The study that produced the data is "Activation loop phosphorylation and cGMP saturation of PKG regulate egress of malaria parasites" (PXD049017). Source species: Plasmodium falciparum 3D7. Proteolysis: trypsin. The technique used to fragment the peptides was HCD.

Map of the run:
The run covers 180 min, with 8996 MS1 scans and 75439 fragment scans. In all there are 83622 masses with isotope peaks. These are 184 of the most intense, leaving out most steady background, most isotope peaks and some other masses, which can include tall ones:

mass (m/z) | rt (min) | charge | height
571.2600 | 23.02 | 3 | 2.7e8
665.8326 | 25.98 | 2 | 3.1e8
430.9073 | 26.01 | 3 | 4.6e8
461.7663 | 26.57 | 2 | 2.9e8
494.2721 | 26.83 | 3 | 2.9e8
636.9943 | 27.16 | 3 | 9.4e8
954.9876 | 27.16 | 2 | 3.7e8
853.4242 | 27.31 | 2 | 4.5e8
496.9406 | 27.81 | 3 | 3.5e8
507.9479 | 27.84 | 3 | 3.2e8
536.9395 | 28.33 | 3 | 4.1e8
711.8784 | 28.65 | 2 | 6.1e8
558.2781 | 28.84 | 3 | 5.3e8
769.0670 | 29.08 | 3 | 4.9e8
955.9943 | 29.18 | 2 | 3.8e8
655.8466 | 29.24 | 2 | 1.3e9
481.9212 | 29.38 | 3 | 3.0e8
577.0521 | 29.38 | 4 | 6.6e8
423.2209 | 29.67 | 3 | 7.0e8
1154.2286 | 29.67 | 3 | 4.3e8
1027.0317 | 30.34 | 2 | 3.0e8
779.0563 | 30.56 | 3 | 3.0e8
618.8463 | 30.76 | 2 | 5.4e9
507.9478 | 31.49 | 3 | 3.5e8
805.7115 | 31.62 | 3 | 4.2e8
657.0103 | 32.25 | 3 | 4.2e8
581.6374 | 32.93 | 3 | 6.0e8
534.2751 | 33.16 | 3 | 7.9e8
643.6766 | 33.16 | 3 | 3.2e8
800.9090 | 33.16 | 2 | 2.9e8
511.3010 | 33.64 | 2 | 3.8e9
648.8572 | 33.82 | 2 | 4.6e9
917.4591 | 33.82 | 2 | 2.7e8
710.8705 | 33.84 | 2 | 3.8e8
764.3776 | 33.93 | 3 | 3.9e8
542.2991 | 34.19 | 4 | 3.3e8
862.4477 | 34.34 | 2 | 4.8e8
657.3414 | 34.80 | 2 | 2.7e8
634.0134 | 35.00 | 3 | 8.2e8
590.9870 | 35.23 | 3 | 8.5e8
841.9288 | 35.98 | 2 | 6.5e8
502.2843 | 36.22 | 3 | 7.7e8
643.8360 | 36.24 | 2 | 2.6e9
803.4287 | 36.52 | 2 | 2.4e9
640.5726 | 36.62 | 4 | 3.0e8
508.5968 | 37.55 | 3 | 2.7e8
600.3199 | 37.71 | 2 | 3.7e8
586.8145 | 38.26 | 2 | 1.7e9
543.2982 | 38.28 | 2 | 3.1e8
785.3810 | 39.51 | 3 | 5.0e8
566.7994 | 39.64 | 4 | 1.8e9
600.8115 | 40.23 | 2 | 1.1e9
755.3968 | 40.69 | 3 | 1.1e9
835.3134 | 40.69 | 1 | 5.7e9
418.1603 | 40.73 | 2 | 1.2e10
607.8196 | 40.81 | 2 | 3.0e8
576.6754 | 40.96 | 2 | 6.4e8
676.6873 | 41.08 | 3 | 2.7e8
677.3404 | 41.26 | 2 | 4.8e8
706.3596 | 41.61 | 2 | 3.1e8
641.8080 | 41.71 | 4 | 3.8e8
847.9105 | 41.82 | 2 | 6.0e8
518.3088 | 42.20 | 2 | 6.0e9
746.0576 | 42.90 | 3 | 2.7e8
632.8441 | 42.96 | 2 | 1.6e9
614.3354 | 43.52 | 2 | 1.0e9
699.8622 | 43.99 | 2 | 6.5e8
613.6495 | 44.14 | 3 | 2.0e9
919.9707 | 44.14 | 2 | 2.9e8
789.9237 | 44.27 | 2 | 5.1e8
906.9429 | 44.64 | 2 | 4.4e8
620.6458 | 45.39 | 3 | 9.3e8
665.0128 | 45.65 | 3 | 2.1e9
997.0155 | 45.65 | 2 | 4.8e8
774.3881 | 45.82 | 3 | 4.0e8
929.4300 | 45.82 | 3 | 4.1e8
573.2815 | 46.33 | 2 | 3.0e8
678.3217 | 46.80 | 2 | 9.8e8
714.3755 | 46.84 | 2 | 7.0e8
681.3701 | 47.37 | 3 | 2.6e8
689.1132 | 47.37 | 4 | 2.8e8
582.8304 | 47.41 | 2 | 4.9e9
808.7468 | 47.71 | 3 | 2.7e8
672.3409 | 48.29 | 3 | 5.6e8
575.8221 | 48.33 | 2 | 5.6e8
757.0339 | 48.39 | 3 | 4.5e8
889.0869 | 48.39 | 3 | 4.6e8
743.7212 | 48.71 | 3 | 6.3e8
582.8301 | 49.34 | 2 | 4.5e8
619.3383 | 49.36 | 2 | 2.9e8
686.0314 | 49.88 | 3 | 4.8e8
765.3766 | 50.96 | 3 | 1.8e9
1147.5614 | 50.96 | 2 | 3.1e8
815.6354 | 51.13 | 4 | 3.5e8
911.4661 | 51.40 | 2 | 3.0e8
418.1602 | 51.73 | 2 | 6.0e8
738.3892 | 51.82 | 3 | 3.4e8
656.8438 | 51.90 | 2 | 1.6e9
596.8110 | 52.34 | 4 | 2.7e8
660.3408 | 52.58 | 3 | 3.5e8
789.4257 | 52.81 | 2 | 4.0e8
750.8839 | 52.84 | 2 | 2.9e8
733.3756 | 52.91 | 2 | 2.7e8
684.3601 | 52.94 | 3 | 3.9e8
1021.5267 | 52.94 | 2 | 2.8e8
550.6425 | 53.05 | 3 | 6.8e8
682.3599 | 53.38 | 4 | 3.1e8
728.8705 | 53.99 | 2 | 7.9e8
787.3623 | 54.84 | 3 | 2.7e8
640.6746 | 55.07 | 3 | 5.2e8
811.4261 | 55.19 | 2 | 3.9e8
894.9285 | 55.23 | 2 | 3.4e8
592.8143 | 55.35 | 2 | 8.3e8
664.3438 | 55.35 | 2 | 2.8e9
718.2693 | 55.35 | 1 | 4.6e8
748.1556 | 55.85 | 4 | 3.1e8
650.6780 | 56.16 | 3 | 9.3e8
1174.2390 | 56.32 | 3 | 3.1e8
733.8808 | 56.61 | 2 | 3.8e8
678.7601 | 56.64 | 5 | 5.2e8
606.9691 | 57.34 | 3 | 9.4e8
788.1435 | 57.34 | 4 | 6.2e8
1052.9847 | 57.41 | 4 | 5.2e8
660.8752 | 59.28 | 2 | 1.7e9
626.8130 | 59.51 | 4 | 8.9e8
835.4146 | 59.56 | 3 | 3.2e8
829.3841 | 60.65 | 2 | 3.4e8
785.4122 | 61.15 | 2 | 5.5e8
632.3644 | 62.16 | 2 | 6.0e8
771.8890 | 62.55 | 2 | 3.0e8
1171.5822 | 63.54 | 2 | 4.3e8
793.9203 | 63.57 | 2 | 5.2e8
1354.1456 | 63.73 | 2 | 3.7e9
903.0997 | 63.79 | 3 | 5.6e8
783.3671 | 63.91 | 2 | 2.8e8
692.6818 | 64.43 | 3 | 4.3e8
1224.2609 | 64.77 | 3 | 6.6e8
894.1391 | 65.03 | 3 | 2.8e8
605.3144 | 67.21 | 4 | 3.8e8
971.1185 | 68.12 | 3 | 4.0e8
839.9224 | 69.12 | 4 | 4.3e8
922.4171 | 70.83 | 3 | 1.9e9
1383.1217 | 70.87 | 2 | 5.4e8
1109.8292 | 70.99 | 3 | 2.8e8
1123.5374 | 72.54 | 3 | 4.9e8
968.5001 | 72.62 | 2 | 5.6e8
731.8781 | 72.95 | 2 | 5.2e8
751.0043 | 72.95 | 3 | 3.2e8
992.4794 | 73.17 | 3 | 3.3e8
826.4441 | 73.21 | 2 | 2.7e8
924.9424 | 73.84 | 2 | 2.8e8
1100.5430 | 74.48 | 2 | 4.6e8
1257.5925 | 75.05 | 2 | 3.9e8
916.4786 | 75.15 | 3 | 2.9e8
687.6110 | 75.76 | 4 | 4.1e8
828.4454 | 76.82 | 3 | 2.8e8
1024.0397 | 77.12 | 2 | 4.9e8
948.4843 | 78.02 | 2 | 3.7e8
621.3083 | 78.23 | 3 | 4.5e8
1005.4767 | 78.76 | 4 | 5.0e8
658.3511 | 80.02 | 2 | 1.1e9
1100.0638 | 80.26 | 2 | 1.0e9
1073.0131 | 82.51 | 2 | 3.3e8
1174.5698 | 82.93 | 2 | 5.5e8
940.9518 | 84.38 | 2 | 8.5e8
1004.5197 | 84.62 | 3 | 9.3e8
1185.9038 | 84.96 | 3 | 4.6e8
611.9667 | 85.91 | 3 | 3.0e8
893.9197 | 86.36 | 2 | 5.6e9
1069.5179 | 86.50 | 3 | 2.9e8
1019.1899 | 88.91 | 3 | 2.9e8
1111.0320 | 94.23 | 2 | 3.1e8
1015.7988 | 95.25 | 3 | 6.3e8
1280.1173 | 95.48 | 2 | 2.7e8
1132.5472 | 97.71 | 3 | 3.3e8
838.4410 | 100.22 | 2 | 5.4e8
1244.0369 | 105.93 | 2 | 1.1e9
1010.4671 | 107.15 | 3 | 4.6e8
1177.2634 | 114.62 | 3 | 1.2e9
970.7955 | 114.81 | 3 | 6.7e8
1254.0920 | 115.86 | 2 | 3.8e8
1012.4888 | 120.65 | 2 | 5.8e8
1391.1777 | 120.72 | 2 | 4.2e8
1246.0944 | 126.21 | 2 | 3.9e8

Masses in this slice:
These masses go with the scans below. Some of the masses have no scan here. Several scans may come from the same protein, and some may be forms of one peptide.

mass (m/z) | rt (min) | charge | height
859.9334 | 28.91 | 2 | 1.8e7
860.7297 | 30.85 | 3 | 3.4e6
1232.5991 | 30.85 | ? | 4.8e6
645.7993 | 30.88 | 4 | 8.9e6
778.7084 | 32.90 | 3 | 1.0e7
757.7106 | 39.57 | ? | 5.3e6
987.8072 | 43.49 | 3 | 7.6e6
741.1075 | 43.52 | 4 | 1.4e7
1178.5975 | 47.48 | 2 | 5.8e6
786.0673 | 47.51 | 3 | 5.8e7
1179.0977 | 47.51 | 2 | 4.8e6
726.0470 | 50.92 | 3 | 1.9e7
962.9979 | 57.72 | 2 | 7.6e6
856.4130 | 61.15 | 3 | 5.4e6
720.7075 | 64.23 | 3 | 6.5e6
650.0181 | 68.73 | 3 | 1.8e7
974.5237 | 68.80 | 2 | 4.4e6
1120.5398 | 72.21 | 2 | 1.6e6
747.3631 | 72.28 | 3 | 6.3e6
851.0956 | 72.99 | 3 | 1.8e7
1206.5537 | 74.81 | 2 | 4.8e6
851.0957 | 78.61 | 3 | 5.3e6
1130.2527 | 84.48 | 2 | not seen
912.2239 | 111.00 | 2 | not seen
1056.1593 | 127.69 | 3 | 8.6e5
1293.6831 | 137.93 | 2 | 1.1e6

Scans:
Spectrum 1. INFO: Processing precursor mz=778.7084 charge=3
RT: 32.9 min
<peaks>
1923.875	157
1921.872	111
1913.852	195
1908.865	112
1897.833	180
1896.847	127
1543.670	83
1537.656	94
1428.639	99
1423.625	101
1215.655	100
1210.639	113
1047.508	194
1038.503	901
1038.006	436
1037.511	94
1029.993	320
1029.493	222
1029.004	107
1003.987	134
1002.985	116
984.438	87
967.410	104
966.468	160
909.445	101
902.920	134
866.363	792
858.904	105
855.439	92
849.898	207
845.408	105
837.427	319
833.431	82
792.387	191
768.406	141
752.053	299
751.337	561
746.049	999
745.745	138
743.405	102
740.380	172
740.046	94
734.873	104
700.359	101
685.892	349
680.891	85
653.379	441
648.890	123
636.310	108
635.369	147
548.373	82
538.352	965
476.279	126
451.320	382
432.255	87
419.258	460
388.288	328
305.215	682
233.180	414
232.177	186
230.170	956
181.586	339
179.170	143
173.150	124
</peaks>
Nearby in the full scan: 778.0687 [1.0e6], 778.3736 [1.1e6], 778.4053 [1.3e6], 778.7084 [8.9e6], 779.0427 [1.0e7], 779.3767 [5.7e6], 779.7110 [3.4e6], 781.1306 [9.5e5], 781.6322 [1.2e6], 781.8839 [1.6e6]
First choice: (tmtpro)-NGC(cam)DDTK(tmtpro)S(ph)DDSK(tmtpro)
Match confidence: 0.98
Matched peaks:
m/z 305.215: cleaved tag
m/z 419.258: b1
m/z 451.320: y1
m/z 476.279: b2
m/z 538.352: y2
m/z 635.369: y3-H2O
m/z 636.310: b3
m/z 653.379: y3
m/z 685.892: y7-H3PO4 2+
m/z 700.359: b7 2+
m/z 743.405: y8-H3PO4 2+
m/z 746.049: p-H3PO4 3+
m/z 751.337: b4
m/z 768.406: y4
m/z 792.387: y8 2+
m/z 837.427: y5-H3PO4
m/z 866.363: b5
m/z 909.445: y11-H3PO4 2+
m/z 967.410: b6
m/z 1897.833: y11-H2O

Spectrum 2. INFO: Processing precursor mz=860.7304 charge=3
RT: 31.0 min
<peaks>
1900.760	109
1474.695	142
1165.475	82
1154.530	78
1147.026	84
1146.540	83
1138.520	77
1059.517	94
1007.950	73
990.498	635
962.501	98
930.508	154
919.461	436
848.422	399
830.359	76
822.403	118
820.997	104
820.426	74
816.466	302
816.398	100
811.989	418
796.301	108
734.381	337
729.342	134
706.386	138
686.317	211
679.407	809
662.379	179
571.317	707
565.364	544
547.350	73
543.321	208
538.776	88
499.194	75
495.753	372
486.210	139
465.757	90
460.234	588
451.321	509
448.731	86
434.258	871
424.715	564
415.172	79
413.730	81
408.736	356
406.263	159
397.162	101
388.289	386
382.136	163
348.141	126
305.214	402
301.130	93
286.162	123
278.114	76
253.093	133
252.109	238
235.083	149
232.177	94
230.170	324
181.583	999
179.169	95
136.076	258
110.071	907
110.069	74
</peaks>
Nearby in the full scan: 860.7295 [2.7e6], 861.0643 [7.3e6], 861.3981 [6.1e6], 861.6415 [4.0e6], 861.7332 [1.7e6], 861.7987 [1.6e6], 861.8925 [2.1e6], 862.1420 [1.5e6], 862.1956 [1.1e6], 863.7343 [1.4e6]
First choice: (tmtpro)-EHYNAASS(ph)NEYNHNNK(tmtpro)
Match confidence: 0.75
Alternatives: (tmtpro)-EHYNAAS(ph)SNEYNHNNK(tmtpro) (0.20)
Matched peaks, assuming the first:
m/z 110.071: imm(H)
m/z 136.076: imm(Y)
m/z 252.109: int NH
m/z 278.114: int YN
m/z 286.162: b2 2+
m/z 301.130: int HY
m/z 305.214: cleaved tag
m/z 406.263: a1
m/z 408.736: y4 2+
m/z 415.172: int HYN
m/z 424.715: b4 2+
m/z 434.258: b1
m/z 451.321: y1
m/z 460.234: b5 2+
m/z 465.757: y5 2+
m/z 486.210: int HYNA
m/z 495.753: b6 2+
m/z 538.776: y6-NH3 2+
m/z 543.321: a2
m/z 547.350: y2-H2O
m/z 565.364: y2
m/z 571.317: b2
m/z 662.379: y3-NH3
m/z 679.407: y3
m/z 706.386: a3
m/z 734.381: b3
m/z 816.466: y4
m/z 820.426: a4
m/z 848.422: b4
m/z 919.461: b5
m/z 930.508: y5
m/z 962.501: a6
m/z 990.498: b6
m/z 1059.517: b7-H2O

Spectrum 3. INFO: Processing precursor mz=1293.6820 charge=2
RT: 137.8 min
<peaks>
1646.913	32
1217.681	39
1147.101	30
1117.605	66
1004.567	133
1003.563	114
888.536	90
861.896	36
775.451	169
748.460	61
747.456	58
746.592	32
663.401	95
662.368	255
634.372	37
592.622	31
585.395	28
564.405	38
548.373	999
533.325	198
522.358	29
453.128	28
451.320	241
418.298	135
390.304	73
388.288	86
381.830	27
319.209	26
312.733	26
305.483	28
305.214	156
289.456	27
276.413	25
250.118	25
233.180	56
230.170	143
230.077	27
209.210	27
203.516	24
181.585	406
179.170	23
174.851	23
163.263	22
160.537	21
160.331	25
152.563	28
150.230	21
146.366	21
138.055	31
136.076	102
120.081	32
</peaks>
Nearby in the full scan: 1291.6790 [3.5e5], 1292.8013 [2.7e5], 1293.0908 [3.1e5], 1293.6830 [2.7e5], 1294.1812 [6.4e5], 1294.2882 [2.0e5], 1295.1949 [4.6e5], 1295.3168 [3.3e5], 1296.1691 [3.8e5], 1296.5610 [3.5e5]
First choice: (tmtpro)-LDELIDNVEGQT(ph)VIDPK(tmtpro)
Match confidence: 0.99
Matched peaks:
m/z 230.077: int DN
m/z 305.214: cleaved tag
m/z 390.304: a1
m/z 418.298: b1
m/z 451.320: y1
m/z 533.325: b2
m/z 548.373: y2
m/z 634.372: a3
m/z 662.368: b3
m/z 663.401: y3
m/z 747.456: a4
m/z 775.451: b4
m/z 888.536: b5
m/z 1003.563: b6
m/z 1004.567: b6 isotope
m/z 1117.605: b7

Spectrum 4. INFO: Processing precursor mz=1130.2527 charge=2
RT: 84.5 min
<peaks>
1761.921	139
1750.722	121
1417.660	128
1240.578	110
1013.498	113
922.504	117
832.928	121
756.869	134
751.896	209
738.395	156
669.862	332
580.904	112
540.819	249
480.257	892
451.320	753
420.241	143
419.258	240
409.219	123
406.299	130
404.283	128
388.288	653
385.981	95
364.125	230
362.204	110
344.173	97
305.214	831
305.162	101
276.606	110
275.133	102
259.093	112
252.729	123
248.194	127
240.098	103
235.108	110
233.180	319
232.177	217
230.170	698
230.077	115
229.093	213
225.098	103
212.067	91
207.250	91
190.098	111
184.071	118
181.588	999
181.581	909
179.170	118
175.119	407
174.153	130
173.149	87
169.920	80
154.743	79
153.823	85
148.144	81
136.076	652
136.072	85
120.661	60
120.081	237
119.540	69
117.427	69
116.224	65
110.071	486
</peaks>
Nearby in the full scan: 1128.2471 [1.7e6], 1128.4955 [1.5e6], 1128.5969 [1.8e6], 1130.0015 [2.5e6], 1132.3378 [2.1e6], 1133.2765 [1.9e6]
First choice: no peptide assigned

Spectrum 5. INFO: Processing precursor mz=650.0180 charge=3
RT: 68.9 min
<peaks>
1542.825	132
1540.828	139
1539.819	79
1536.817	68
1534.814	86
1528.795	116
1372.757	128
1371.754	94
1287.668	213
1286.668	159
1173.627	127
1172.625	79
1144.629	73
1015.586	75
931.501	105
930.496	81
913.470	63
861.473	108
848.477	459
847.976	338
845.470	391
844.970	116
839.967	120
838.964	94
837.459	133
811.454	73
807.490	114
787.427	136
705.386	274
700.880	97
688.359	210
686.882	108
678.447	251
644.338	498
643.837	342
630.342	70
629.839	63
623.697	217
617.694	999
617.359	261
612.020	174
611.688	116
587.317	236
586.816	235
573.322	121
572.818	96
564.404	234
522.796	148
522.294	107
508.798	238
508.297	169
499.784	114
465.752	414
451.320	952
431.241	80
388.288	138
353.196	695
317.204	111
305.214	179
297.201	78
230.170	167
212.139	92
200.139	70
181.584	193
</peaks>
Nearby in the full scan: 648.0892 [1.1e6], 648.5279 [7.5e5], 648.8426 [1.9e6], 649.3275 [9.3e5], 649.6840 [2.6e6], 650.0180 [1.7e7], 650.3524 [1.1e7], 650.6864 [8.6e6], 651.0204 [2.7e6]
First choice: (tmtpro)-REDVGS(ph)LENIK(tmtpro)
Match confidence: 0.99
Matched peaks:
m/z 305.214: cleaved tag
m/z 353.196: b3 2+
m/z 431.241: b5 2+
m/z 451.320: y1
m/z 465.752: b6-H3PO4 2+
m/z 522.294: b7-H3PO4 2+
m/z 564.404: y2
m/z 586.816: b8-H3PO4 2+
m/z 587.317: b8-H3PO4 2+ isotope
m/z 617.359: p-H3PO4 3+
m/z 643.837: b9-H3PO4 2+
m/z 644.338: p-NH3 3+
m/z 678.447: y3
m/z 688.359: b3-NH3
m/z 705.386: b3
m/z 787.427: b4-NH3
m/z 807.490: y4
m/z 861.473: b5
m/z 930.496: b6-H3PO4
m/z 1172.625: b8-H3PO4
m/z 1286.668: b9-H3PO4
m/z 1287.668: b9-H3PO4 isotope

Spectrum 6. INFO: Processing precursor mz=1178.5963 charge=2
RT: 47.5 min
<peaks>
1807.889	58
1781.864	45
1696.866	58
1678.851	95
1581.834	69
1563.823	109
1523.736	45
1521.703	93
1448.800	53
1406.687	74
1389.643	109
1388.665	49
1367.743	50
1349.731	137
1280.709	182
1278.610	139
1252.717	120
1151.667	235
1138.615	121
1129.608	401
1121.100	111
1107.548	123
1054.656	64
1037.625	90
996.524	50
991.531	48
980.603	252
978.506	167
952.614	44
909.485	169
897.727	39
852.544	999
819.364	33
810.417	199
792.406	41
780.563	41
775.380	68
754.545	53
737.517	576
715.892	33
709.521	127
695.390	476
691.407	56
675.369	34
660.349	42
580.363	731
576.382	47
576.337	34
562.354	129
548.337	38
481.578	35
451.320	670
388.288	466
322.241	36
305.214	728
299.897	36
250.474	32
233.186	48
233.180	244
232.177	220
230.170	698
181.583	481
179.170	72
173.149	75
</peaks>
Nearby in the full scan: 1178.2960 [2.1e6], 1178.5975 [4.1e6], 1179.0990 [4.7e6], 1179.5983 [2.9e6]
First choice: (tmtpro)-K(tmtpro)DQGNES(ph)VDDEK(tmtpro)
Match confidence: 0.99
Matched peaks:
m/z 305.214: cleaved tag
m/z 451.320: y1
m/z 562.354: y2-H2O
m/z 580.363: y2
m/z 675.369: b7-H3PO4 2+
m/z 695.390: y3
m/z 709.521: a1
m/z 737.517: b1
m/z 792.406: y4-H2O
m/z 810.417: y4
m/z 852.544: b2
m/z 909.485: y5
m/z 952.614: a3
m/z 978.506: y6-H3PO4
m/z 980.603: b3
m/z 1037.625: b4
m/z 1107.548: y7-H3PO4
m/z 1129.608: p-H3PO4 2+
m/z 1151.667: b5
m/z 1252.717: a6
m/z 1278.610: y9-H3PO4
m/z 1280.709: b6
m/z 1349.731: b7-H3PO4
m/z 1448.800: b8-H3PO4
m/z 1521.703: y11-H3PO4
m/z 1563.823: b9-H3PO4
m/z 1678.851: b10-H3PO4
m/z 1807.889: b11-H3PO4

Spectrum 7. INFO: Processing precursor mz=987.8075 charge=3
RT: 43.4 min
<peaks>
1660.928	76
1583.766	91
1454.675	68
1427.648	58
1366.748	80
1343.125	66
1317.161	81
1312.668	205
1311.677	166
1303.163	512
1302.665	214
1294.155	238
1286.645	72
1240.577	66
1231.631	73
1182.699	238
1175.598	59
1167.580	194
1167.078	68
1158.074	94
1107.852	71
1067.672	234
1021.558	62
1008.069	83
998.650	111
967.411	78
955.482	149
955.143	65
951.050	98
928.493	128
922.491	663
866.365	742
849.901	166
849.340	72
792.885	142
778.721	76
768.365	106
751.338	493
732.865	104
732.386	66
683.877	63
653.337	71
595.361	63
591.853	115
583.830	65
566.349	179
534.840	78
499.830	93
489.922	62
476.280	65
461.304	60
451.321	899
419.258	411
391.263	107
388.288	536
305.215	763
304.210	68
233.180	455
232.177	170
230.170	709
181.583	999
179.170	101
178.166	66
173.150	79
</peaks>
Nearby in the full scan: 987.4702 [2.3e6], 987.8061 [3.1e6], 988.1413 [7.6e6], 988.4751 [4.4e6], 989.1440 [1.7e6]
Against scan 1, this peptide measures about 627.30 Da heavier. Shared peaks include that scan's b1, b2, b4, b5, b6 and y1.
First choice: (tmtpro)-NGC(cam)DDTK(tmtpro)S(ph)DDS(ph)K(tmtpro)DK(tmtpro)
Match confidence: 0.98
Matched peaks:
m/z 305.215: cleaved tag
m/z 391.263: a1
m/z 419.258: b1
m/z 451.321: y1
m/z 476.280: b2
m/z 499.830: y3 2+
m/z 566.349: y2
m/z 591.853: y5-H3PO4 2+
m/z 732.865: y7-H3PO4 2+
m/z 751.338: b4
m/z 849.340: b5-NH3
m/z 849.901: b10-H3PO4 2+
m/z 866.365: b5
m/z 955.143: p-H3PO4 3+
m/z 955.482: p-H3PO4 3+ isotope
m/z 967.411: b6
m/z 998.650: y3
m/z 1067.672: y4-H3PO4
m/z 1182.699: y5-H3PO4
m/z 1583.766: b9-H3PO4

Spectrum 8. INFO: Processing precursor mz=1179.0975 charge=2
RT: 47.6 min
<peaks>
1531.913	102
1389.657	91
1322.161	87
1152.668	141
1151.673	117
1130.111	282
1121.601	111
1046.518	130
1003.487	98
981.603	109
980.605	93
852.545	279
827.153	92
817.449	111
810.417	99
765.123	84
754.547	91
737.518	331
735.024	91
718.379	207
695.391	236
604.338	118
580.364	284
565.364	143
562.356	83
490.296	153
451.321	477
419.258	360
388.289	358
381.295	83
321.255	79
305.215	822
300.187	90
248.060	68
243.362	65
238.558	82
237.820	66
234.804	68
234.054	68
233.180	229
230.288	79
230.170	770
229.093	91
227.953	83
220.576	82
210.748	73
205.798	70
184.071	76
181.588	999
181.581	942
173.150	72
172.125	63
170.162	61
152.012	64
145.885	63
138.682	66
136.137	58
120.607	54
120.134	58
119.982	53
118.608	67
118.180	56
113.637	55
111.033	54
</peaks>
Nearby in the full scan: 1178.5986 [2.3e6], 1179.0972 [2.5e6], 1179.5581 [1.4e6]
First choice: (tmtpro)-K(tmtpro)DQGNES(ph)VDDEK(tmtpro) as its M+1 isotope
Match confidence: 0.99
Matched peaks:
m/z 305.215: cleaved tag
m/z 451.321: y1
m/z 562.356: y2-H2O
m/z 580.364: y2
m/z 695.391: y3
m/z 737.518: b1
m/z 810.417: y4
m/z 852.545: b2
m/z 980.605: b3
m/z 981.603: b3 isotope
m/z 1151.673: b5
m/z 1152.668: b5 isotope

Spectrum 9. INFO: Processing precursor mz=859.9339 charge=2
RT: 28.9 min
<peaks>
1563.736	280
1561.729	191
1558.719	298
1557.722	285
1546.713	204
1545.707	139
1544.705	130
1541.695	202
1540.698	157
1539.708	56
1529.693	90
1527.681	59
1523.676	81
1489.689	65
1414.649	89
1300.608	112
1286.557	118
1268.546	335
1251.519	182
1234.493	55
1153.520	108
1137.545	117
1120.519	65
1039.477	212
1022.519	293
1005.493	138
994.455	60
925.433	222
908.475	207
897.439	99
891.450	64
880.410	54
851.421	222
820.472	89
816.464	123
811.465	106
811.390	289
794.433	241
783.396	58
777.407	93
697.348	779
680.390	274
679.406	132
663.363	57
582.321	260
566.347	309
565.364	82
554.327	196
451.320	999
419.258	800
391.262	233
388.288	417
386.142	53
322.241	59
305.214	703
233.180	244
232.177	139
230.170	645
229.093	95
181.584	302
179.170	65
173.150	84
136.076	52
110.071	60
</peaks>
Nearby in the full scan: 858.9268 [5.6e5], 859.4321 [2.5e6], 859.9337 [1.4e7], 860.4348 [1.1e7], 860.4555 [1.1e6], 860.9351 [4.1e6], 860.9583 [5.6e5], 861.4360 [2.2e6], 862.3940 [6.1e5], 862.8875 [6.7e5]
First choice: (tmtpro)-NYDNNNNDK(tmtpro)
Match confidence: 0.99
Matched peaks:
m/z 136.076: imm(Y)
m/z 229.093: int NN
m/z 305.214: cleaved tag
m/z 391.262: a1
m/z 419.258: b1
m/z 451.320: y1
m/z 554.327: a2
m/z 566.347: y2
m/z 582.321: b2
m/z 663.363: y3-NH3
m/z 680.390: y3
m/z 697.348: b3
m/z 777.407: y4-NH3
m/z 783.396: a4
m/z 794.433: y4
m/z 811.390: b4
m/z 851.421: p-NH3 2+
m/z 891.450: y5-NH3
m/z 897.439: a5
m/z 908.475: y5
m/z 925.433: b5
m/z 1005.493: y6-NH3
m/z 1022.519: y6
m/z 1039.477: b6
m/z 1120.519: y7-NH3
m/z 1137.545: y7
m/z 1153.520: b7
m/z 1251.519: b8-NH3
m/z 1268.546: b8
m/z 1300.608: y8

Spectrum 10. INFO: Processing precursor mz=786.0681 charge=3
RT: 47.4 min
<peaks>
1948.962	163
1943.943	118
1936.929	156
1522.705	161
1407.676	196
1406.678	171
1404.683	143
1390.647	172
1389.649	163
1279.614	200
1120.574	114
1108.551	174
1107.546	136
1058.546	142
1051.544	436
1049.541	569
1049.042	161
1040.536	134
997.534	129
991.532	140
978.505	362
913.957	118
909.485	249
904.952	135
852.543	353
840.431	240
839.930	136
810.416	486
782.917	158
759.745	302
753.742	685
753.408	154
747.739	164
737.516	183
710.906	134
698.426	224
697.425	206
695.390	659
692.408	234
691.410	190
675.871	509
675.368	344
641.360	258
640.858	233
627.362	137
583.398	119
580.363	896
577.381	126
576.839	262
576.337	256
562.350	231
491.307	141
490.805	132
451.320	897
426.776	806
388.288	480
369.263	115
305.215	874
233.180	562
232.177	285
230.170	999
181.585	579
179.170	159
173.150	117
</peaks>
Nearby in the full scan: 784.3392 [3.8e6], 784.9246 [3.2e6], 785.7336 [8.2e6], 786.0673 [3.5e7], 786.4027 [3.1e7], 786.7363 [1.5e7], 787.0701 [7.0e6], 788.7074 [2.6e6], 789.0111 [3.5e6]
Same neutral mass as scan 6, in a different charge state and at about the same time. Shared peaks include scan 6's b1, b2, y1, y2, y3, y4 and y5.
First choice: (tmtpro)-K(tmtpro)DQGNES(ph)VDDEK(tmtpro)
Match confidence: 0.99
Matched peaks:
m/z 305.215: cleaved tag
m/z 369.263: b1 2+
m/z 426.776: b2 2+
m/z 451.320: y1
m/z 490.805: b3 2+
m/z 491.307: b3 2+ isotope
m/z 562.350: y2-H2O
m/z 576.337: b5 2+
m/z 576.839: b5 2+ isotope
m/z 580.363: y2
m/z 640.858: b6 2+
m/z 641.360: b6 2+ isotope
m/z 675.368: b7-H3PO4 2+
m/z 675.871: b7-H3PO4 2+ isotope
m/z 695.390: y3
m/z 737.516: b1
m/z 753.408: p-H3PO4 3+
m/z 810.416: y4
m/z 839.930: b10-H3PO4 2+
m/z 840.431: b10-H3PO4 2+ isotope
m/z 852.543: b2
m/z 909.485: y5
m/z 978.505: y6-H3PO4
m/z 1107.546: y7-H3PO4
m/z 1108.551: y7-H3PO4 isotope
m/z 1406.678: y10-H3PO4
m/z 1407.676: y10-H3PO4 isotope

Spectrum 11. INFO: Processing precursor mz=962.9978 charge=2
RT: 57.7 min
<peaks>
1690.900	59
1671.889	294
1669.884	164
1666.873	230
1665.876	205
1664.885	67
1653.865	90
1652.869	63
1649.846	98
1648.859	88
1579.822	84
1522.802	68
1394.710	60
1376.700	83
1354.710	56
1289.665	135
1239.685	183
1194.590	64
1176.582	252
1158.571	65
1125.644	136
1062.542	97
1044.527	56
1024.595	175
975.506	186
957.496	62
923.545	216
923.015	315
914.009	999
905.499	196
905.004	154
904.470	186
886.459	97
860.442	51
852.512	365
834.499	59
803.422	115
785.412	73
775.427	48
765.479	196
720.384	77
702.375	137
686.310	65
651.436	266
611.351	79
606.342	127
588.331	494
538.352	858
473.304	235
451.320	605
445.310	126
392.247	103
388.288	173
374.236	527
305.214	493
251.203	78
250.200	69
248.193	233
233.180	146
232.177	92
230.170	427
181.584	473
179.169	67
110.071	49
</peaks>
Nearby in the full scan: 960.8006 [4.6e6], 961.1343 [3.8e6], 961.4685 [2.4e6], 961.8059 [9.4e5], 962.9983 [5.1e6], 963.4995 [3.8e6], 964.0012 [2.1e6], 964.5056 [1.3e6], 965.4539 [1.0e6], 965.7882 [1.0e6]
First choice: (tmtpro)-S(ph)VN(deam)NTTASNISK(tmtpro)
Match confidence: 0.90
Matched peaks:
m/z 305.214: cleaved tag
m/z 451.320: y1
m/z 473.304: b2-H3PO4
m/z 538.352: y2
m/z 588.331: b3-H3PO4
m/z 651.436: y3
m/z 686.310: b3
m/z 702.375: b4-H3PO4
m/z 765.479: y4
m/z 803.422: b5-H3PO4
m/z 834.499: y5-H2O
m/z 852.512: y5
m/z 904.470: b6-H3PO4
m/z 914.009: p-H3PO4 2+
m/z 923.545: y6
m/z 975.506: b7-H3PO4
m/z 1024.595: y7
m/z 1062.542: b8-H3PO4
m/z 1125.644: y8
m/z 1176.582: b9-H3PO4
m/z 1239.685: y9
m/z 1289.665: b10-H3PO4
m/z 1354.710: y10
m/z 1376.700: b11-H3PO4

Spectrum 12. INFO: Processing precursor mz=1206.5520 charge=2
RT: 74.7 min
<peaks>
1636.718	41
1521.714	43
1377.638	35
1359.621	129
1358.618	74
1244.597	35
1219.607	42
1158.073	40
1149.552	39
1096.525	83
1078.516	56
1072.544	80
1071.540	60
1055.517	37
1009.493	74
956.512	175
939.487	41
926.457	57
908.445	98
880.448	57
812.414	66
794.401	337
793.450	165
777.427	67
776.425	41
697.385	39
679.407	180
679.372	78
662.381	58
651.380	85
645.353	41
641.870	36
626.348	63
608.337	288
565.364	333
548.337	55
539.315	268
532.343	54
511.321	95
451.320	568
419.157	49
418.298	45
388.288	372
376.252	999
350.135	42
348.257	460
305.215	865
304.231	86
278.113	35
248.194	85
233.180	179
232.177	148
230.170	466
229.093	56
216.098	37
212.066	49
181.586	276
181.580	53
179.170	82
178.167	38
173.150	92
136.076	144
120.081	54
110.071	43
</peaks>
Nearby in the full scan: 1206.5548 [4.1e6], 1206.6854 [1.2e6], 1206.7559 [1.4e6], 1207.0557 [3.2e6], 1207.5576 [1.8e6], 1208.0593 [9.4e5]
First choice: (tmtpro)-AYSADNT(ph)SFDYNNNK(tmtpro)
Match confidence: 0.60
Alternatives: (tmtpro)-AYSADNTS(ph)FDYNNNK(tmtpro) (0.40)
Matched peaks, assuming the first:
m/z 120.081: imm(F)
m/z 136.076: imm(Y)
m/z 229.093: int NN
m/z 278.113: int YN
m/z 305.215: cleaved tag
m/z 348.257: a1
m/z 350.135: int SFD
m/z 376.252: b1
m/z 451.320: y1
m/z 511.321: a2
m/z 539.315: b2
m/z 548.337: y2-NH3
m/z 565.364: y2
m/z 608.337: b3-H2O
m/z 626.348: b3
m/z 662.381: y3-NH3
m/z 679.372: b4-H2O
m/z 679.407: y3
m/z 697.385: b4
m/z 776.425: y4-NH3
m/z 793.450: y4
m/z 794.401: b5-H2O
m/z 812.414: b5
m/z 908.445: b6-H2O
m/z 926.457: b6
m/z 939.487: y5-NH3
m/z 956.512: y5
m/z 1009.493: b7-H3PO4
m/z 1071.540: y6
m/z 1072.544: y6 isotope
m/z 1096.525: b8-H3PO4
m/z 1358.618: b10-H3PO4

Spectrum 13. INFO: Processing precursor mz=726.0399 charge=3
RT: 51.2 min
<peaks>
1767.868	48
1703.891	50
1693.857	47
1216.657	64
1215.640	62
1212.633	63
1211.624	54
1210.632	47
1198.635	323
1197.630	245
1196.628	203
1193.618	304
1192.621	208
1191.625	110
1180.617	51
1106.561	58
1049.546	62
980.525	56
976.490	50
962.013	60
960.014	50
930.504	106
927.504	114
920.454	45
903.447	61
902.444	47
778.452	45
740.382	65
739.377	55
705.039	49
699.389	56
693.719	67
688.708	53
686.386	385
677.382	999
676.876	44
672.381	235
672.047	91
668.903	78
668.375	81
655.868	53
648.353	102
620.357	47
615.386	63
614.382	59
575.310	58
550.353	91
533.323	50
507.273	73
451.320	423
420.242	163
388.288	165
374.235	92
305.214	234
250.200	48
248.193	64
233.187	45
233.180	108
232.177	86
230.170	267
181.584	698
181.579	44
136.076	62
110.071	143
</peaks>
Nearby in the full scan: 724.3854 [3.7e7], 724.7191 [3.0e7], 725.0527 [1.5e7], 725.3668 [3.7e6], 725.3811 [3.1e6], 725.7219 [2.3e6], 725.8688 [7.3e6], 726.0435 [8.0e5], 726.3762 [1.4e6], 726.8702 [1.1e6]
First choice: (tmtpro)-DIDM(ox)S(ph)DESK(tmtpro)K(tmtpro)
Match confidence: 0.85
Matched peaks:
m/z 305.214: cleaved tag
m/z 420.242: b1
m/z 451.320: y1
m/z 533.323: b2
m/z 550.353: y4 2+
m/z 620.357: a3
m/z 648.353: b3

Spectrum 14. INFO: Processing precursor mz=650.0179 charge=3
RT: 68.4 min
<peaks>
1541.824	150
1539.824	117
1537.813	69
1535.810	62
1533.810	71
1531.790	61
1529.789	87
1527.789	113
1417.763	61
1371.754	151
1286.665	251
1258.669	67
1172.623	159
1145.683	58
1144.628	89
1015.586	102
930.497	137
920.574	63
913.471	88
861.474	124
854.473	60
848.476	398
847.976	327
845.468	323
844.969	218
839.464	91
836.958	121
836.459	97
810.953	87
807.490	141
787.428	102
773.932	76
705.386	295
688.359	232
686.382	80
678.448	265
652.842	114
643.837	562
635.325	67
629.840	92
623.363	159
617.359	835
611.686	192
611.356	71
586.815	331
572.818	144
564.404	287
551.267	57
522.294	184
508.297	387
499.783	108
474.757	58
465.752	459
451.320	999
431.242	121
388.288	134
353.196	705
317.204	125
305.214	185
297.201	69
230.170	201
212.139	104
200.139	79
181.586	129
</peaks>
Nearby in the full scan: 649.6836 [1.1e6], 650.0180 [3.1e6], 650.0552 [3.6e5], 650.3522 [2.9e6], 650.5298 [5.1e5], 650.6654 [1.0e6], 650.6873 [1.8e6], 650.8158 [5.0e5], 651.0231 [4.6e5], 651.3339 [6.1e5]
The same precursor as scan 5 and at about the same time. Shared peaks include that scan's b3, b3 2+, b5, b5 2+, y1, y2, y3 and y4.
First choice: (tmtpro)-REDVGS(ph)LENIK(tmtpro)
Match confidence: 0.99
Matched peaks:
m/z 305.214: cleaved tag
m/z 353.196: b3 2+
m/z 431.242: b5 2+
m/z 451.320: y1
m/z 465.752: b6-H3PO4 2+
m/z 522.294: b7-H3PO4 2+
m/z 564.404: y2
m/z 586.815: b8-H3PO4 2+
m/z 617.359: p-H3PO4 3+
m/z 643.837: b9-H3PO4 2+
m/z 678.448: y3
m/z 688.359: b3-NH3
m/z 705.386: b3
m/z 787.428: b4-NH3
m/z 807.490: y4
m/z 861.474: b5
m/z 920.574: y5
m/z 930.497: b6-H3PO4
m/z 1145.683: y8-H3PO4
m/z 1172.623: b8-H3PO4
m/z 1286.665: b9-H3PO4

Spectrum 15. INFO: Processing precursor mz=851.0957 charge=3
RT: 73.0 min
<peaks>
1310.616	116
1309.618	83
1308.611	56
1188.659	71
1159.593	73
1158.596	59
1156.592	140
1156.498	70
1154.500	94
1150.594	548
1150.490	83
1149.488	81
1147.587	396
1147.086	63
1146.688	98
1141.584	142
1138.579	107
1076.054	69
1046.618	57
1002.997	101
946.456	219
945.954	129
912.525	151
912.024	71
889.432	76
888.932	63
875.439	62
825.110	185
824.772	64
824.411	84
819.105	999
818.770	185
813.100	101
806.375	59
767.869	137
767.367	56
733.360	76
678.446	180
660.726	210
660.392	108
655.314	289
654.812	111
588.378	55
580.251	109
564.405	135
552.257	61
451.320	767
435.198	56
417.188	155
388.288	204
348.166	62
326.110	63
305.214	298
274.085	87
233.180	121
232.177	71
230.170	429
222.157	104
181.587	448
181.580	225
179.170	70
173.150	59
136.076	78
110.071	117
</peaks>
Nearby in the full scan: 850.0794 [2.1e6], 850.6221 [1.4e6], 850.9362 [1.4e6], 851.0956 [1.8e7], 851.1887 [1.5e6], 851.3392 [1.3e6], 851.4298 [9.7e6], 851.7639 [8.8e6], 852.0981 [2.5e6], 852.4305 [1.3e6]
Relative to scan 5, the neutral mass is about 603.23 Da heavier. Recurring here: that scan's y1, y2 and y3. Moved by the same mass, divided by the ion's charge: that scan's b3 to 1308.611 (b8 here), b3 2+ to 654.812 (b8 2+ here).
First choice: (ac)-AC(cam)SDK(tmtpro)REDVGS(ph)LENIK(tmtpro)
Match confidence: 0.90
Matched peaks:
m/z 274.085: b2
m/z 305.214: cleaved tag
m/z 451.320: y1
m/z 564.405: y2
m/z 654.812: b8 2+
m/z 678.446: y3
m/z 767.367: b11-H3PO4 2+
m/z 1046.618: y7-H3PO4
m/z 1308.611: b8
m/z 1309.618: b8 isotope
m/z 1310.616: b8 2nd isotope

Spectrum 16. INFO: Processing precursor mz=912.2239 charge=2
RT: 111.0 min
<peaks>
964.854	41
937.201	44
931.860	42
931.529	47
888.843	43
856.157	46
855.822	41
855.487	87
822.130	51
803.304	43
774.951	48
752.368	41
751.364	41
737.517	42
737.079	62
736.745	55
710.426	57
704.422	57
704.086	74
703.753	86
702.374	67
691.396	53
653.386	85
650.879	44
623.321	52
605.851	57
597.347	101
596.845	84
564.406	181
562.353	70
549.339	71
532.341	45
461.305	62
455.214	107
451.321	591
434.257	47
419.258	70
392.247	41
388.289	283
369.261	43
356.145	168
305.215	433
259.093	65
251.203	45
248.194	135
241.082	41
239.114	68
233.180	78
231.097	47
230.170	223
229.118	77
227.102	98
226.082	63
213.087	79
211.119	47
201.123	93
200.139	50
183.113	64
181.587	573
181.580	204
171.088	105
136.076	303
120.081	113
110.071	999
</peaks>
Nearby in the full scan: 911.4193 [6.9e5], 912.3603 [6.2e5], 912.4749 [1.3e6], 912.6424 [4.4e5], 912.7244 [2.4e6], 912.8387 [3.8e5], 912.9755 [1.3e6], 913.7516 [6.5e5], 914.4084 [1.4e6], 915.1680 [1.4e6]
First choice: no confident match

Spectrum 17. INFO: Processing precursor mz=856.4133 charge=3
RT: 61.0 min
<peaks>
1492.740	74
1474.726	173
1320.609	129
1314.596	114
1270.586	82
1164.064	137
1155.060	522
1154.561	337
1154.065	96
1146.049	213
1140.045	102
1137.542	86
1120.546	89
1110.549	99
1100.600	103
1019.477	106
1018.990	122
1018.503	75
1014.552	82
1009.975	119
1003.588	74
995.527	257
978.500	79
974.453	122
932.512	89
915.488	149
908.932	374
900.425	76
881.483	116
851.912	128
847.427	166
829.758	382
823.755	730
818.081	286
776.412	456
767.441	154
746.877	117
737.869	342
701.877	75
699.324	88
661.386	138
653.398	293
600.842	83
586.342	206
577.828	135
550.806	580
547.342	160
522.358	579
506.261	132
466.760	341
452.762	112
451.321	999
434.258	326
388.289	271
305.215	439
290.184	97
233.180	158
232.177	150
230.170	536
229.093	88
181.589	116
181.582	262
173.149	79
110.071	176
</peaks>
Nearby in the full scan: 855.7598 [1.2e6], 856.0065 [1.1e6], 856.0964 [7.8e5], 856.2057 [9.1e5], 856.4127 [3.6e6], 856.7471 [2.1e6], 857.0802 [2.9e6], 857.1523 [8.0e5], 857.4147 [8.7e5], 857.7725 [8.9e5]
First choice: (tmtpro)-ELNDRVS(ph)VC(cam)DNNNMAK(tmtpro)
Match confidence: 0.99
Matched peaks:
m/z 229.093: int NN
m/z 305.215: cleaved tag
m/z 434.258: b1
m/z 451.321: y1
m/z 466.760: b5 2+
m/z 522.358: y2
m/z 547.342: b2
m/z 550.806: b7-H3PO4 2+
m/z 653.398: y3
m/z 661.386: b3
m/z 737.869: b10-H3PO4 2+
m/z 767.441: y4
m/z 776.412: b4
m/z 823.755: p-H3PO4 3+
m/z 847.427: y12-H3PO4 2+
m/z 851.912: b12-H3PO4 2+
m/z 881.483: y5
m/z 908.932: b13-H3PO4 2+
m/z 915.488: b5-NH3
m/z 932.512: b5
m/z 974.453: b14-H3PO4 2+
m/z 978.500: y6-NH3
m/z 995.527: y6
m/z 1009.975: b15-H3PO4 2+
m/z 1014.552: b6-NH3
m/z 1018.503: y15-H3PO4 2+
m/z 1100.600: b7-H3PO4
m/z 1110.549: y7
m/z 1270.586: y8
m/z 1474.726: b10-H3PO4

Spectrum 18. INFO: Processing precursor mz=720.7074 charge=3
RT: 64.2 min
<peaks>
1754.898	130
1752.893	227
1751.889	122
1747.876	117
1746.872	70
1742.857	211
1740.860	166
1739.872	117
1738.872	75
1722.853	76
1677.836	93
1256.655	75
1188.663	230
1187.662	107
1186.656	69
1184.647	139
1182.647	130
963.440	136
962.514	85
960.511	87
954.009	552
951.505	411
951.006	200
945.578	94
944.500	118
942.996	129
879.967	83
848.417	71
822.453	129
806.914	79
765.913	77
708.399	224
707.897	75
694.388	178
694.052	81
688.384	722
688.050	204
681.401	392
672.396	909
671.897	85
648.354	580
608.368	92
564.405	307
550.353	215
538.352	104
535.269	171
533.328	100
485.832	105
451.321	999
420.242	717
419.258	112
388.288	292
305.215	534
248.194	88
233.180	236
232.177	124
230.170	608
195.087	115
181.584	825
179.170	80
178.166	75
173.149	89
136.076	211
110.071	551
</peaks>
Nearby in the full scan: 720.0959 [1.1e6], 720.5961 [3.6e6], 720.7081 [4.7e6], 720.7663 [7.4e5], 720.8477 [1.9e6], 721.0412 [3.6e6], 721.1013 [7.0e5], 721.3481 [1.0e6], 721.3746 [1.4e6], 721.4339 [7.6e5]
Compared with scan 13, the neutral mass is about 16.00 Da lighter. Shared peaks include that scan's b1, b2, b3, y1 and y4 2+.
First choice: (tmtpro)-DIDMS(ph)DESK(tmtpro)K(tmtpro)
Match confidence: 0.98
Matched peaks:
m/z 305.215: cleaved tag
m/z 420.242: b1
m/z 451.321: y1
m/z 485.832: y3 2+
m/z 533.328: b2
m/z 550.353: y4 2+
m/z 648.354: b3
m/z 688.050: p-H3PO4 3+
m/z 707.897: y7-H3PO4 2+
m/z 848.417: b5-H3PO4
m/z 963.440: b6-H3PO4
m/z 1722.853: y9-H2O

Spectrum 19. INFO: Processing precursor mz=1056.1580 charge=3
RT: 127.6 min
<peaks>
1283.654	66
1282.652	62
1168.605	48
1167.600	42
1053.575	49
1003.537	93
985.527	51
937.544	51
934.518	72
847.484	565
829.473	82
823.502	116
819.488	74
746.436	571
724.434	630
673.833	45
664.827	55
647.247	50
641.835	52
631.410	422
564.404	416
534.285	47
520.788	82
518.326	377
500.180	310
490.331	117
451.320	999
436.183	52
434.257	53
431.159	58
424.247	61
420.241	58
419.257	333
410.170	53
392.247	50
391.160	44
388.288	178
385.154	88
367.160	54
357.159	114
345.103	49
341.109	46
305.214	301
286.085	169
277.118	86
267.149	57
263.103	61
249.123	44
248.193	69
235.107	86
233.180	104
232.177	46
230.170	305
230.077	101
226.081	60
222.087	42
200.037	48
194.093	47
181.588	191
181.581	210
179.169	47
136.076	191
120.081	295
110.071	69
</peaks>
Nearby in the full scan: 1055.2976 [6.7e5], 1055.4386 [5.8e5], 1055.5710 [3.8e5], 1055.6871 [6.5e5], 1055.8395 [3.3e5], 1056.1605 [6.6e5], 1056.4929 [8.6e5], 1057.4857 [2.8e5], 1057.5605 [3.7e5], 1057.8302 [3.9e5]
First choice: (tmtpro)-NVIDTSS(ph)M(ox)VDFFENDDNVC(cam)LK(tmtpro)
Match confidence: 0.95
Matched peaks:
m/z 120.081: imm(F)
m/z 230.077: int ND
m/z 235.107: int DF-CO
m/z 249.123: int FE-CO
m/z 263.103: int DF
m/z 277.118: int FE
m/z 305.214: cleaved tag
m/z 345.103: int NDD
m/z 391.160: int FEN
m/z 410.170: int DFF
m/z 419.257: b1
m/z 451.320: y1
m/z 490.331: a2
m/z 518.326: b2
m/z 564.404: y2
m/z 631.410: b3
m/z 724.434: y3
m/z 746.436: b4
m/z 819.488: a5
m/z 823.502: y4
m/z 829.473: b5-H2O
m/z 847.484: b5
m/z 934.518: b6
m/z 937.544: y5
m/z 1003.537: b7-H3PO4
m/z 1167.600: y7
m/z 1168.605: y7 isotope

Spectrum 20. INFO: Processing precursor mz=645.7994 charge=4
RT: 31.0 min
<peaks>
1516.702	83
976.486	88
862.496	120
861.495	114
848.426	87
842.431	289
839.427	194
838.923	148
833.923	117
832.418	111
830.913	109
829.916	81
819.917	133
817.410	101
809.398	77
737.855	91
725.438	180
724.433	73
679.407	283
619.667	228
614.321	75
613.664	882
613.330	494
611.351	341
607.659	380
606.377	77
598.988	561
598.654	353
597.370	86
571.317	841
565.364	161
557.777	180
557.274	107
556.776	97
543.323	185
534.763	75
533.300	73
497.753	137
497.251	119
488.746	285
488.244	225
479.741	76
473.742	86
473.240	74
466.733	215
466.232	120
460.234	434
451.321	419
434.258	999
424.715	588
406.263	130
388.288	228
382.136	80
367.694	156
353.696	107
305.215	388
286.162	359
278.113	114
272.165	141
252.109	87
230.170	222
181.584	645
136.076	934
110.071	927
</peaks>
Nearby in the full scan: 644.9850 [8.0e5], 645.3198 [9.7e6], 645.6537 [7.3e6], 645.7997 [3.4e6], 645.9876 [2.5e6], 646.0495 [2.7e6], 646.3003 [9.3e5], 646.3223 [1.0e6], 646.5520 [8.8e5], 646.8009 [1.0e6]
First choice: (tmtpro)-EHYNAAS(ph)SNEYNHNNK(tmtpro)
Match confidence: 0.40
Alternatives: (tmtpro)-EHYNAASSNEY(ph)NHNNK(tmtpro) (0.35); (tmtpro)-EHYNAASS(ph)NEYNHNNK(tmtpro) (0.25)
Matched peaks, assuming the first:
m/z 110.071: imm(H)
m/z 136.076: imm(Y)
m/z 252.109: int NH
m/z 278.113: int YN
m/z 286.162: b2 2+
m/z 305.215: cleaved tag
m/z 367.694: b3 2+
m/z 406.263: a1
m/z 424.715: b4 2+
m/z 434.258: b1
m/z 451.321: y1
m/z 460.234: b5 2+
m/z 543.323: a2
m/z 565.364: y2
m/z 571.317: b2
m/z 679.407: y3
m/z 848.426: b4

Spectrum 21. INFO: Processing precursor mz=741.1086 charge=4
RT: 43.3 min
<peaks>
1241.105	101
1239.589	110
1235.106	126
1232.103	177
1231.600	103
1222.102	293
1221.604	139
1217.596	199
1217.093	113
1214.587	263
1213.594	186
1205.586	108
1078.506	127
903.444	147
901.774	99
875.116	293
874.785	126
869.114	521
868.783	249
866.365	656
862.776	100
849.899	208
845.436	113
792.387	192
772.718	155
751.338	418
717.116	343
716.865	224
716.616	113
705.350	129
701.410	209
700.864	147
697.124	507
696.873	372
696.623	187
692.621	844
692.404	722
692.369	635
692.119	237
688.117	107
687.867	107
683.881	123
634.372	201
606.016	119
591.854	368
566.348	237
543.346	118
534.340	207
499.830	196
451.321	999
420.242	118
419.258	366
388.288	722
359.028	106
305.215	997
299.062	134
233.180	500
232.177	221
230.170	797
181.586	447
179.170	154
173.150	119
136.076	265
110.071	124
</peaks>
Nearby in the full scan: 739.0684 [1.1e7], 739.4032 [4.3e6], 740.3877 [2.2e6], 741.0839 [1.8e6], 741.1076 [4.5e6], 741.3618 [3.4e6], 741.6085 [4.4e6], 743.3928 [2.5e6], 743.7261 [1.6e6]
Same neutral mass as scan 7, in a different charge state and at about the same time. Recurring here: that scan's b1, b4, b5, y1, y2 and y3 2+.
First choice: (tmtpro)-NGC(cam)DDTK(tmtpro)S(ph)DDS(ph)K(tmtpro)DK(tmtpro)
Match confidence: 0.80
Alternatives: (tmtpro)-NGC(cam)DDT(ph)K(tmtpro)SDDS(ph)K(tmtpro)DK(tmtpro) (0.15)
Matched peaks, assuming the first:
m/z 305.215: cleaved tag
m/z 419.258: b1
m/z 451.321: y1
m/z 499.830: y3 2+
m/z 534.340: y4-H3PO4 2+
m/z 566.348: y2
m/z 591.854: y5-H3PO4 2+
m/z 716.616: p-H3PO4 4+
m/z 716.865: p-H3PO4 4+ isotope
m/z 717.116: p-H3PO4 4+ 2nd isotope
m/z 751.338: b4
m/z 792.387: b9-H3PO4 2+
m/z 849.899: b10-H3PO4 2+
m/z 866.365: b5

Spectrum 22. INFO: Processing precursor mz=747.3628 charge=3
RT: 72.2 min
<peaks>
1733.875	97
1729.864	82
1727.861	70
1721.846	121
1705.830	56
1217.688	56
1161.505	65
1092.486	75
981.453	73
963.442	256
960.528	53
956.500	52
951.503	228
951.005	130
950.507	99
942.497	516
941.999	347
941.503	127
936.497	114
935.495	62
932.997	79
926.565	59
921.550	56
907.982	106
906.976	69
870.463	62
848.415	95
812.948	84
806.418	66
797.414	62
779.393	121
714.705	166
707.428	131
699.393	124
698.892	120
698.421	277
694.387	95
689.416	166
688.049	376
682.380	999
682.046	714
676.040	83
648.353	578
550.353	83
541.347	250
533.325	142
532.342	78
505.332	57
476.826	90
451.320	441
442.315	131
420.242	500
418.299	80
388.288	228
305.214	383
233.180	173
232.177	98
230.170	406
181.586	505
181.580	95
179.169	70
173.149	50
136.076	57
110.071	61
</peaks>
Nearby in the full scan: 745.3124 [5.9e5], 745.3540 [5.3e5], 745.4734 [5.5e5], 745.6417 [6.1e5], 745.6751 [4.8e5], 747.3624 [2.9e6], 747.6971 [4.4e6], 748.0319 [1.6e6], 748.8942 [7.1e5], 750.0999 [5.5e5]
Against scan 18, the neutral mass is about 79.97 Da heavier. The peaks in common include that scan's b1, b2, b3 and y1.
First choice: (tmtpro)-DIDMS(ph)DES(ph)K(tmtpro)K(tmtpro)
Match confidence: 0.99
Matched peaks:
m/z 305.214: cleaved tag
m/z 420.242: b1
m/z 442.315: y2 2+
m/z 451.320: y1
m/z 476.826: y3-H3PO4 2+
m/z 505.332: a2
m/z 533.325: b2
m/z 541.347: y4-H3PO4 2+
m/z 648.353: b3
m/z 714.705: p-H3PO4 3+
m/z 779.393: b4
m/z 848.415: b5-H3PO4
m/z 963.442: b6-H3PO4
m/z 1092.486: b7-H3PO4

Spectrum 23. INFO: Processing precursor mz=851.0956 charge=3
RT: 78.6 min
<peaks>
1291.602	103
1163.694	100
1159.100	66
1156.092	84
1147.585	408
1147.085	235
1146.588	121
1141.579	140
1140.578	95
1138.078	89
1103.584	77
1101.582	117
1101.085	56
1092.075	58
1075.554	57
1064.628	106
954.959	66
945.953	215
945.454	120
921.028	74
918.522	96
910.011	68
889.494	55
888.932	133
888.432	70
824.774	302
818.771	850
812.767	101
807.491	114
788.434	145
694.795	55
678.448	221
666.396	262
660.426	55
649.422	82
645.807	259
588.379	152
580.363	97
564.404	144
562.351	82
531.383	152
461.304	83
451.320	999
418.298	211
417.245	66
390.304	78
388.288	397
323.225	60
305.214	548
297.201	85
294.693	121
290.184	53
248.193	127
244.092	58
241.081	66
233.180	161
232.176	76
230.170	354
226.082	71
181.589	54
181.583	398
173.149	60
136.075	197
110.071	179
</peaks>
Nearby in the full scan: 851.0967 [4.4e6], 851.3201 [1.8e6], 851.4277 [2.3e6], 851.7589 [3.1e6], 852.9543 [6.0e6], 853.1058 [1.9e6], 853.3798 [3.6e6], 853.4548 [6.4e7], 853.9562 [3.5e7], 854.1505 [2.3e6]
Same precursor as scan 15, but 6 min later. A modification may sit on another residue here, which would move the fragments between the two sites. Recurring here: that scan's y1, y2 and y3.
First choice: (ac)-AC(cam)S(ph)DK(tmtpro)REDVGSLENIK(tmtpro)
Match confidence: 0.90
Matched peaks:
m/z 305.214: cleaved tag
m/z 451.320: y1
m/z 564.404: y2
m/z 645.807: b8-H3PO4 2+
m/z 678.448: y3
m/z 694.795: b8 2+
m/z 807.491: y4
m/z 888.432: b13-H3PO4 2+
m/z 888.932: b13-H3PO4 2+ isotope
m/z 945.454: b14-H3PO4 2+
m/z 945.953: b14-H3PO4 2+ isotope
m/z 1064.628: y7
m/z 1163.694: y8

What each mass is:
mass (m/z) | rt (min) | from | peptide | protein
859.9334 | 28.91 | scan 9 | (tmtpro)-NYDNNNNDK(tmtpro) | Uncharacterized protein (Q8IIV9)
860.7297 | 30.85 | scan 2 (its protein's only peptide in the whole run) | (tmtpro)-EHYNAASS(ph)NEYNHNNK(tmtpro) (site uncertain) | Uncharacterized protein (O97306) (rests on one peptide)
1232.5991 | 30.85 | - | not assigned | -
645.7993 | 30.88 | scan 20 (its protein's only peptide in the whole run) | (tmtpro)-EHYNAAS(ph)SNEYNHNNK(tmtpro) (site uncertain) | Uncharacterized protein (O97306) (rests on one peptide)
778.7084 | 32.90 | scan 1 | (tmtpro)-NGC(cam)DDTK(tmtpro)S(ph)DDSK(tmtpro) | Pre-mRNA-processing factor 6, putative (Q8IIR0)
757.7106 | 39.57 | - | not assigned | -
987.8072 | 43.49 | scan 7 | (tmtpro)-NGC(cam)DDTK(tmtpro)S(ph)DDS(ph)K(tmtpro)DK(tmtpro) | Pre-mRNA-processing factor 6, putative (Q8IIR0)
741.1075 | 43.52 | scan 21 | (tmtpro)-NGC(cam)DDTK(tmtpro)S(ph)DDS(ph)K(tmtpro)DK(tmtpro) (site uncertain) | Pre-mRNA-processing factor 6, putative (Q8IIR0)
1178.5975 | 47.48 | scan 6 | (tmtpro)-K(tmtpro)DQGNES(ph)VDDEK(tmtpro) | Pre-mRNA-processing factor 6, putative (Q8IIR0)
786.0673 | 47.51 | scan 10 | (tmtpro)-K(tmtpro)DQGNES(ph)VDDEK(tmtpro) | Pre-mRNA-processing factor 6, putative (Q8IIR0)
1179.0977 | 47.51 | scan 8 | (tmtpro)-K(tmtpro)DQGNES(ph)VDDEK(tmtpro) as its M+1 isotope | Pre-mRNA-processing factor 6, putative (Q8IIR0)
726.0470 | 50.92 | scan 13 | (tmtpro)-DIDM(ox)S(ph)DESK(tmtpro)K(tmtpro) | Uncharacterized protein (Q8IIV9)
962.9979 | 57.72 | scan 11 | (tmtpro)-S(ph)VN(deam)NTTASNISK(tmtpro) | Pre-mRNA-processing factor 6, putative (Q8IIR0)
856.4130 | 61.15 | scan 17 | (tmtpro)-ELNDRVS(ph)VC(cam)DNNNMAK(tmtpro) | Uncharacterized protein (Q8IIV9)
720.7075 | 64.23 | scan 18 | (tmtpro)-DIDMS(ph)DESK(tmtpro)K(tmtpro) | Uncharacterized protein (Q8IIV9)
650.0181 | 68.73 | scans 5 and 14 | (tmtpro)-REDVGS(ph)LENIK(tmtpro) | Uncharacterized protein (Q8IIV9)
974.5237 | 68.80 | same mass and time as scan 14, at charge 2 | (tmtpro)-REDVGS(ph)LENIK(tmtpro) | Uncharacterized protein (Q8IIV9)
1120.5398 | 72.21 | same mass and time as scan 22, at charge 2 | (tmtpro)-DIDMS(ph)DES(ph)K(tmtpro)K(tmtpro) | Uncharacterized protein (Q8IIV9)
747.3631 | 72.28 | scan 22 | (tmtpro)-DIDMS(ph)DES(ph)K(tmtpro)K(tmtpro) | Uncharacterized protein (Q8IIV9)
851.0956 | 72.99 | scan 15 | (ac)-AC(cam)SDK(tmtpro)REDVGS(ph)LENIK(tmtpro) | Uncharacterized protein (Q8IIV9)
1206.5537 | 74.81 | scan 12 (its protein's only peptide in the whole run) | (tmtpro)-AYSADNT(ph)SFDYNNNK(tmtpro) (site uncertain) | DUF155 domain-containing protein (Q8IJL4) (rests on one peptide)
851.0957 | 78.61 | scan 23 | (ac)-AC(cam)S(ph)DK(tmtpro)REDVGSLENIK(tmtpro) | Uncharacterized protein (Q8IIV9)
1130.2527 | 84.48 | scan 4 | not assigned | -
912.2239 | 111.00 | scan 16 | not assigned | -
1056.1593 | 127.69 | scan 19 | (tmtpro)-NVIDTSS(ph)M(ox)VDFFENDDNVC(cam)LK(tmtpro) | Uncharacterized protein (Q8IIV9)
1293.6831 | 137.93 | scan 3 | (tmtpro)-LDELIDNVEGQT(ph)VIDPK(tmtpro) | Pre-mRNA-processing factor 6, putative (Q8IIR0)

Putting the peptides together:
- Scans 1, 3, 6, 7, 8, 10, 11 and 21: 5 peptides of Pre-mRNA-processing factor 6, putative (PF3D7_1110200, Q8IIR0). These scans cover residues 370-386, 860-873, 1028-1039 and 1260-1271 of its 1329 residues.
- Scans 5, 9, 13, 14, 15, 17, 18, 19, 22 and 23: 6 peptides of Uncharacterized protein (PF3D7_1104300, Q8IIV9). These scans cover residues 2-17, 496-516, 610-618, 830-839 and 905-920 of its 1141 residues.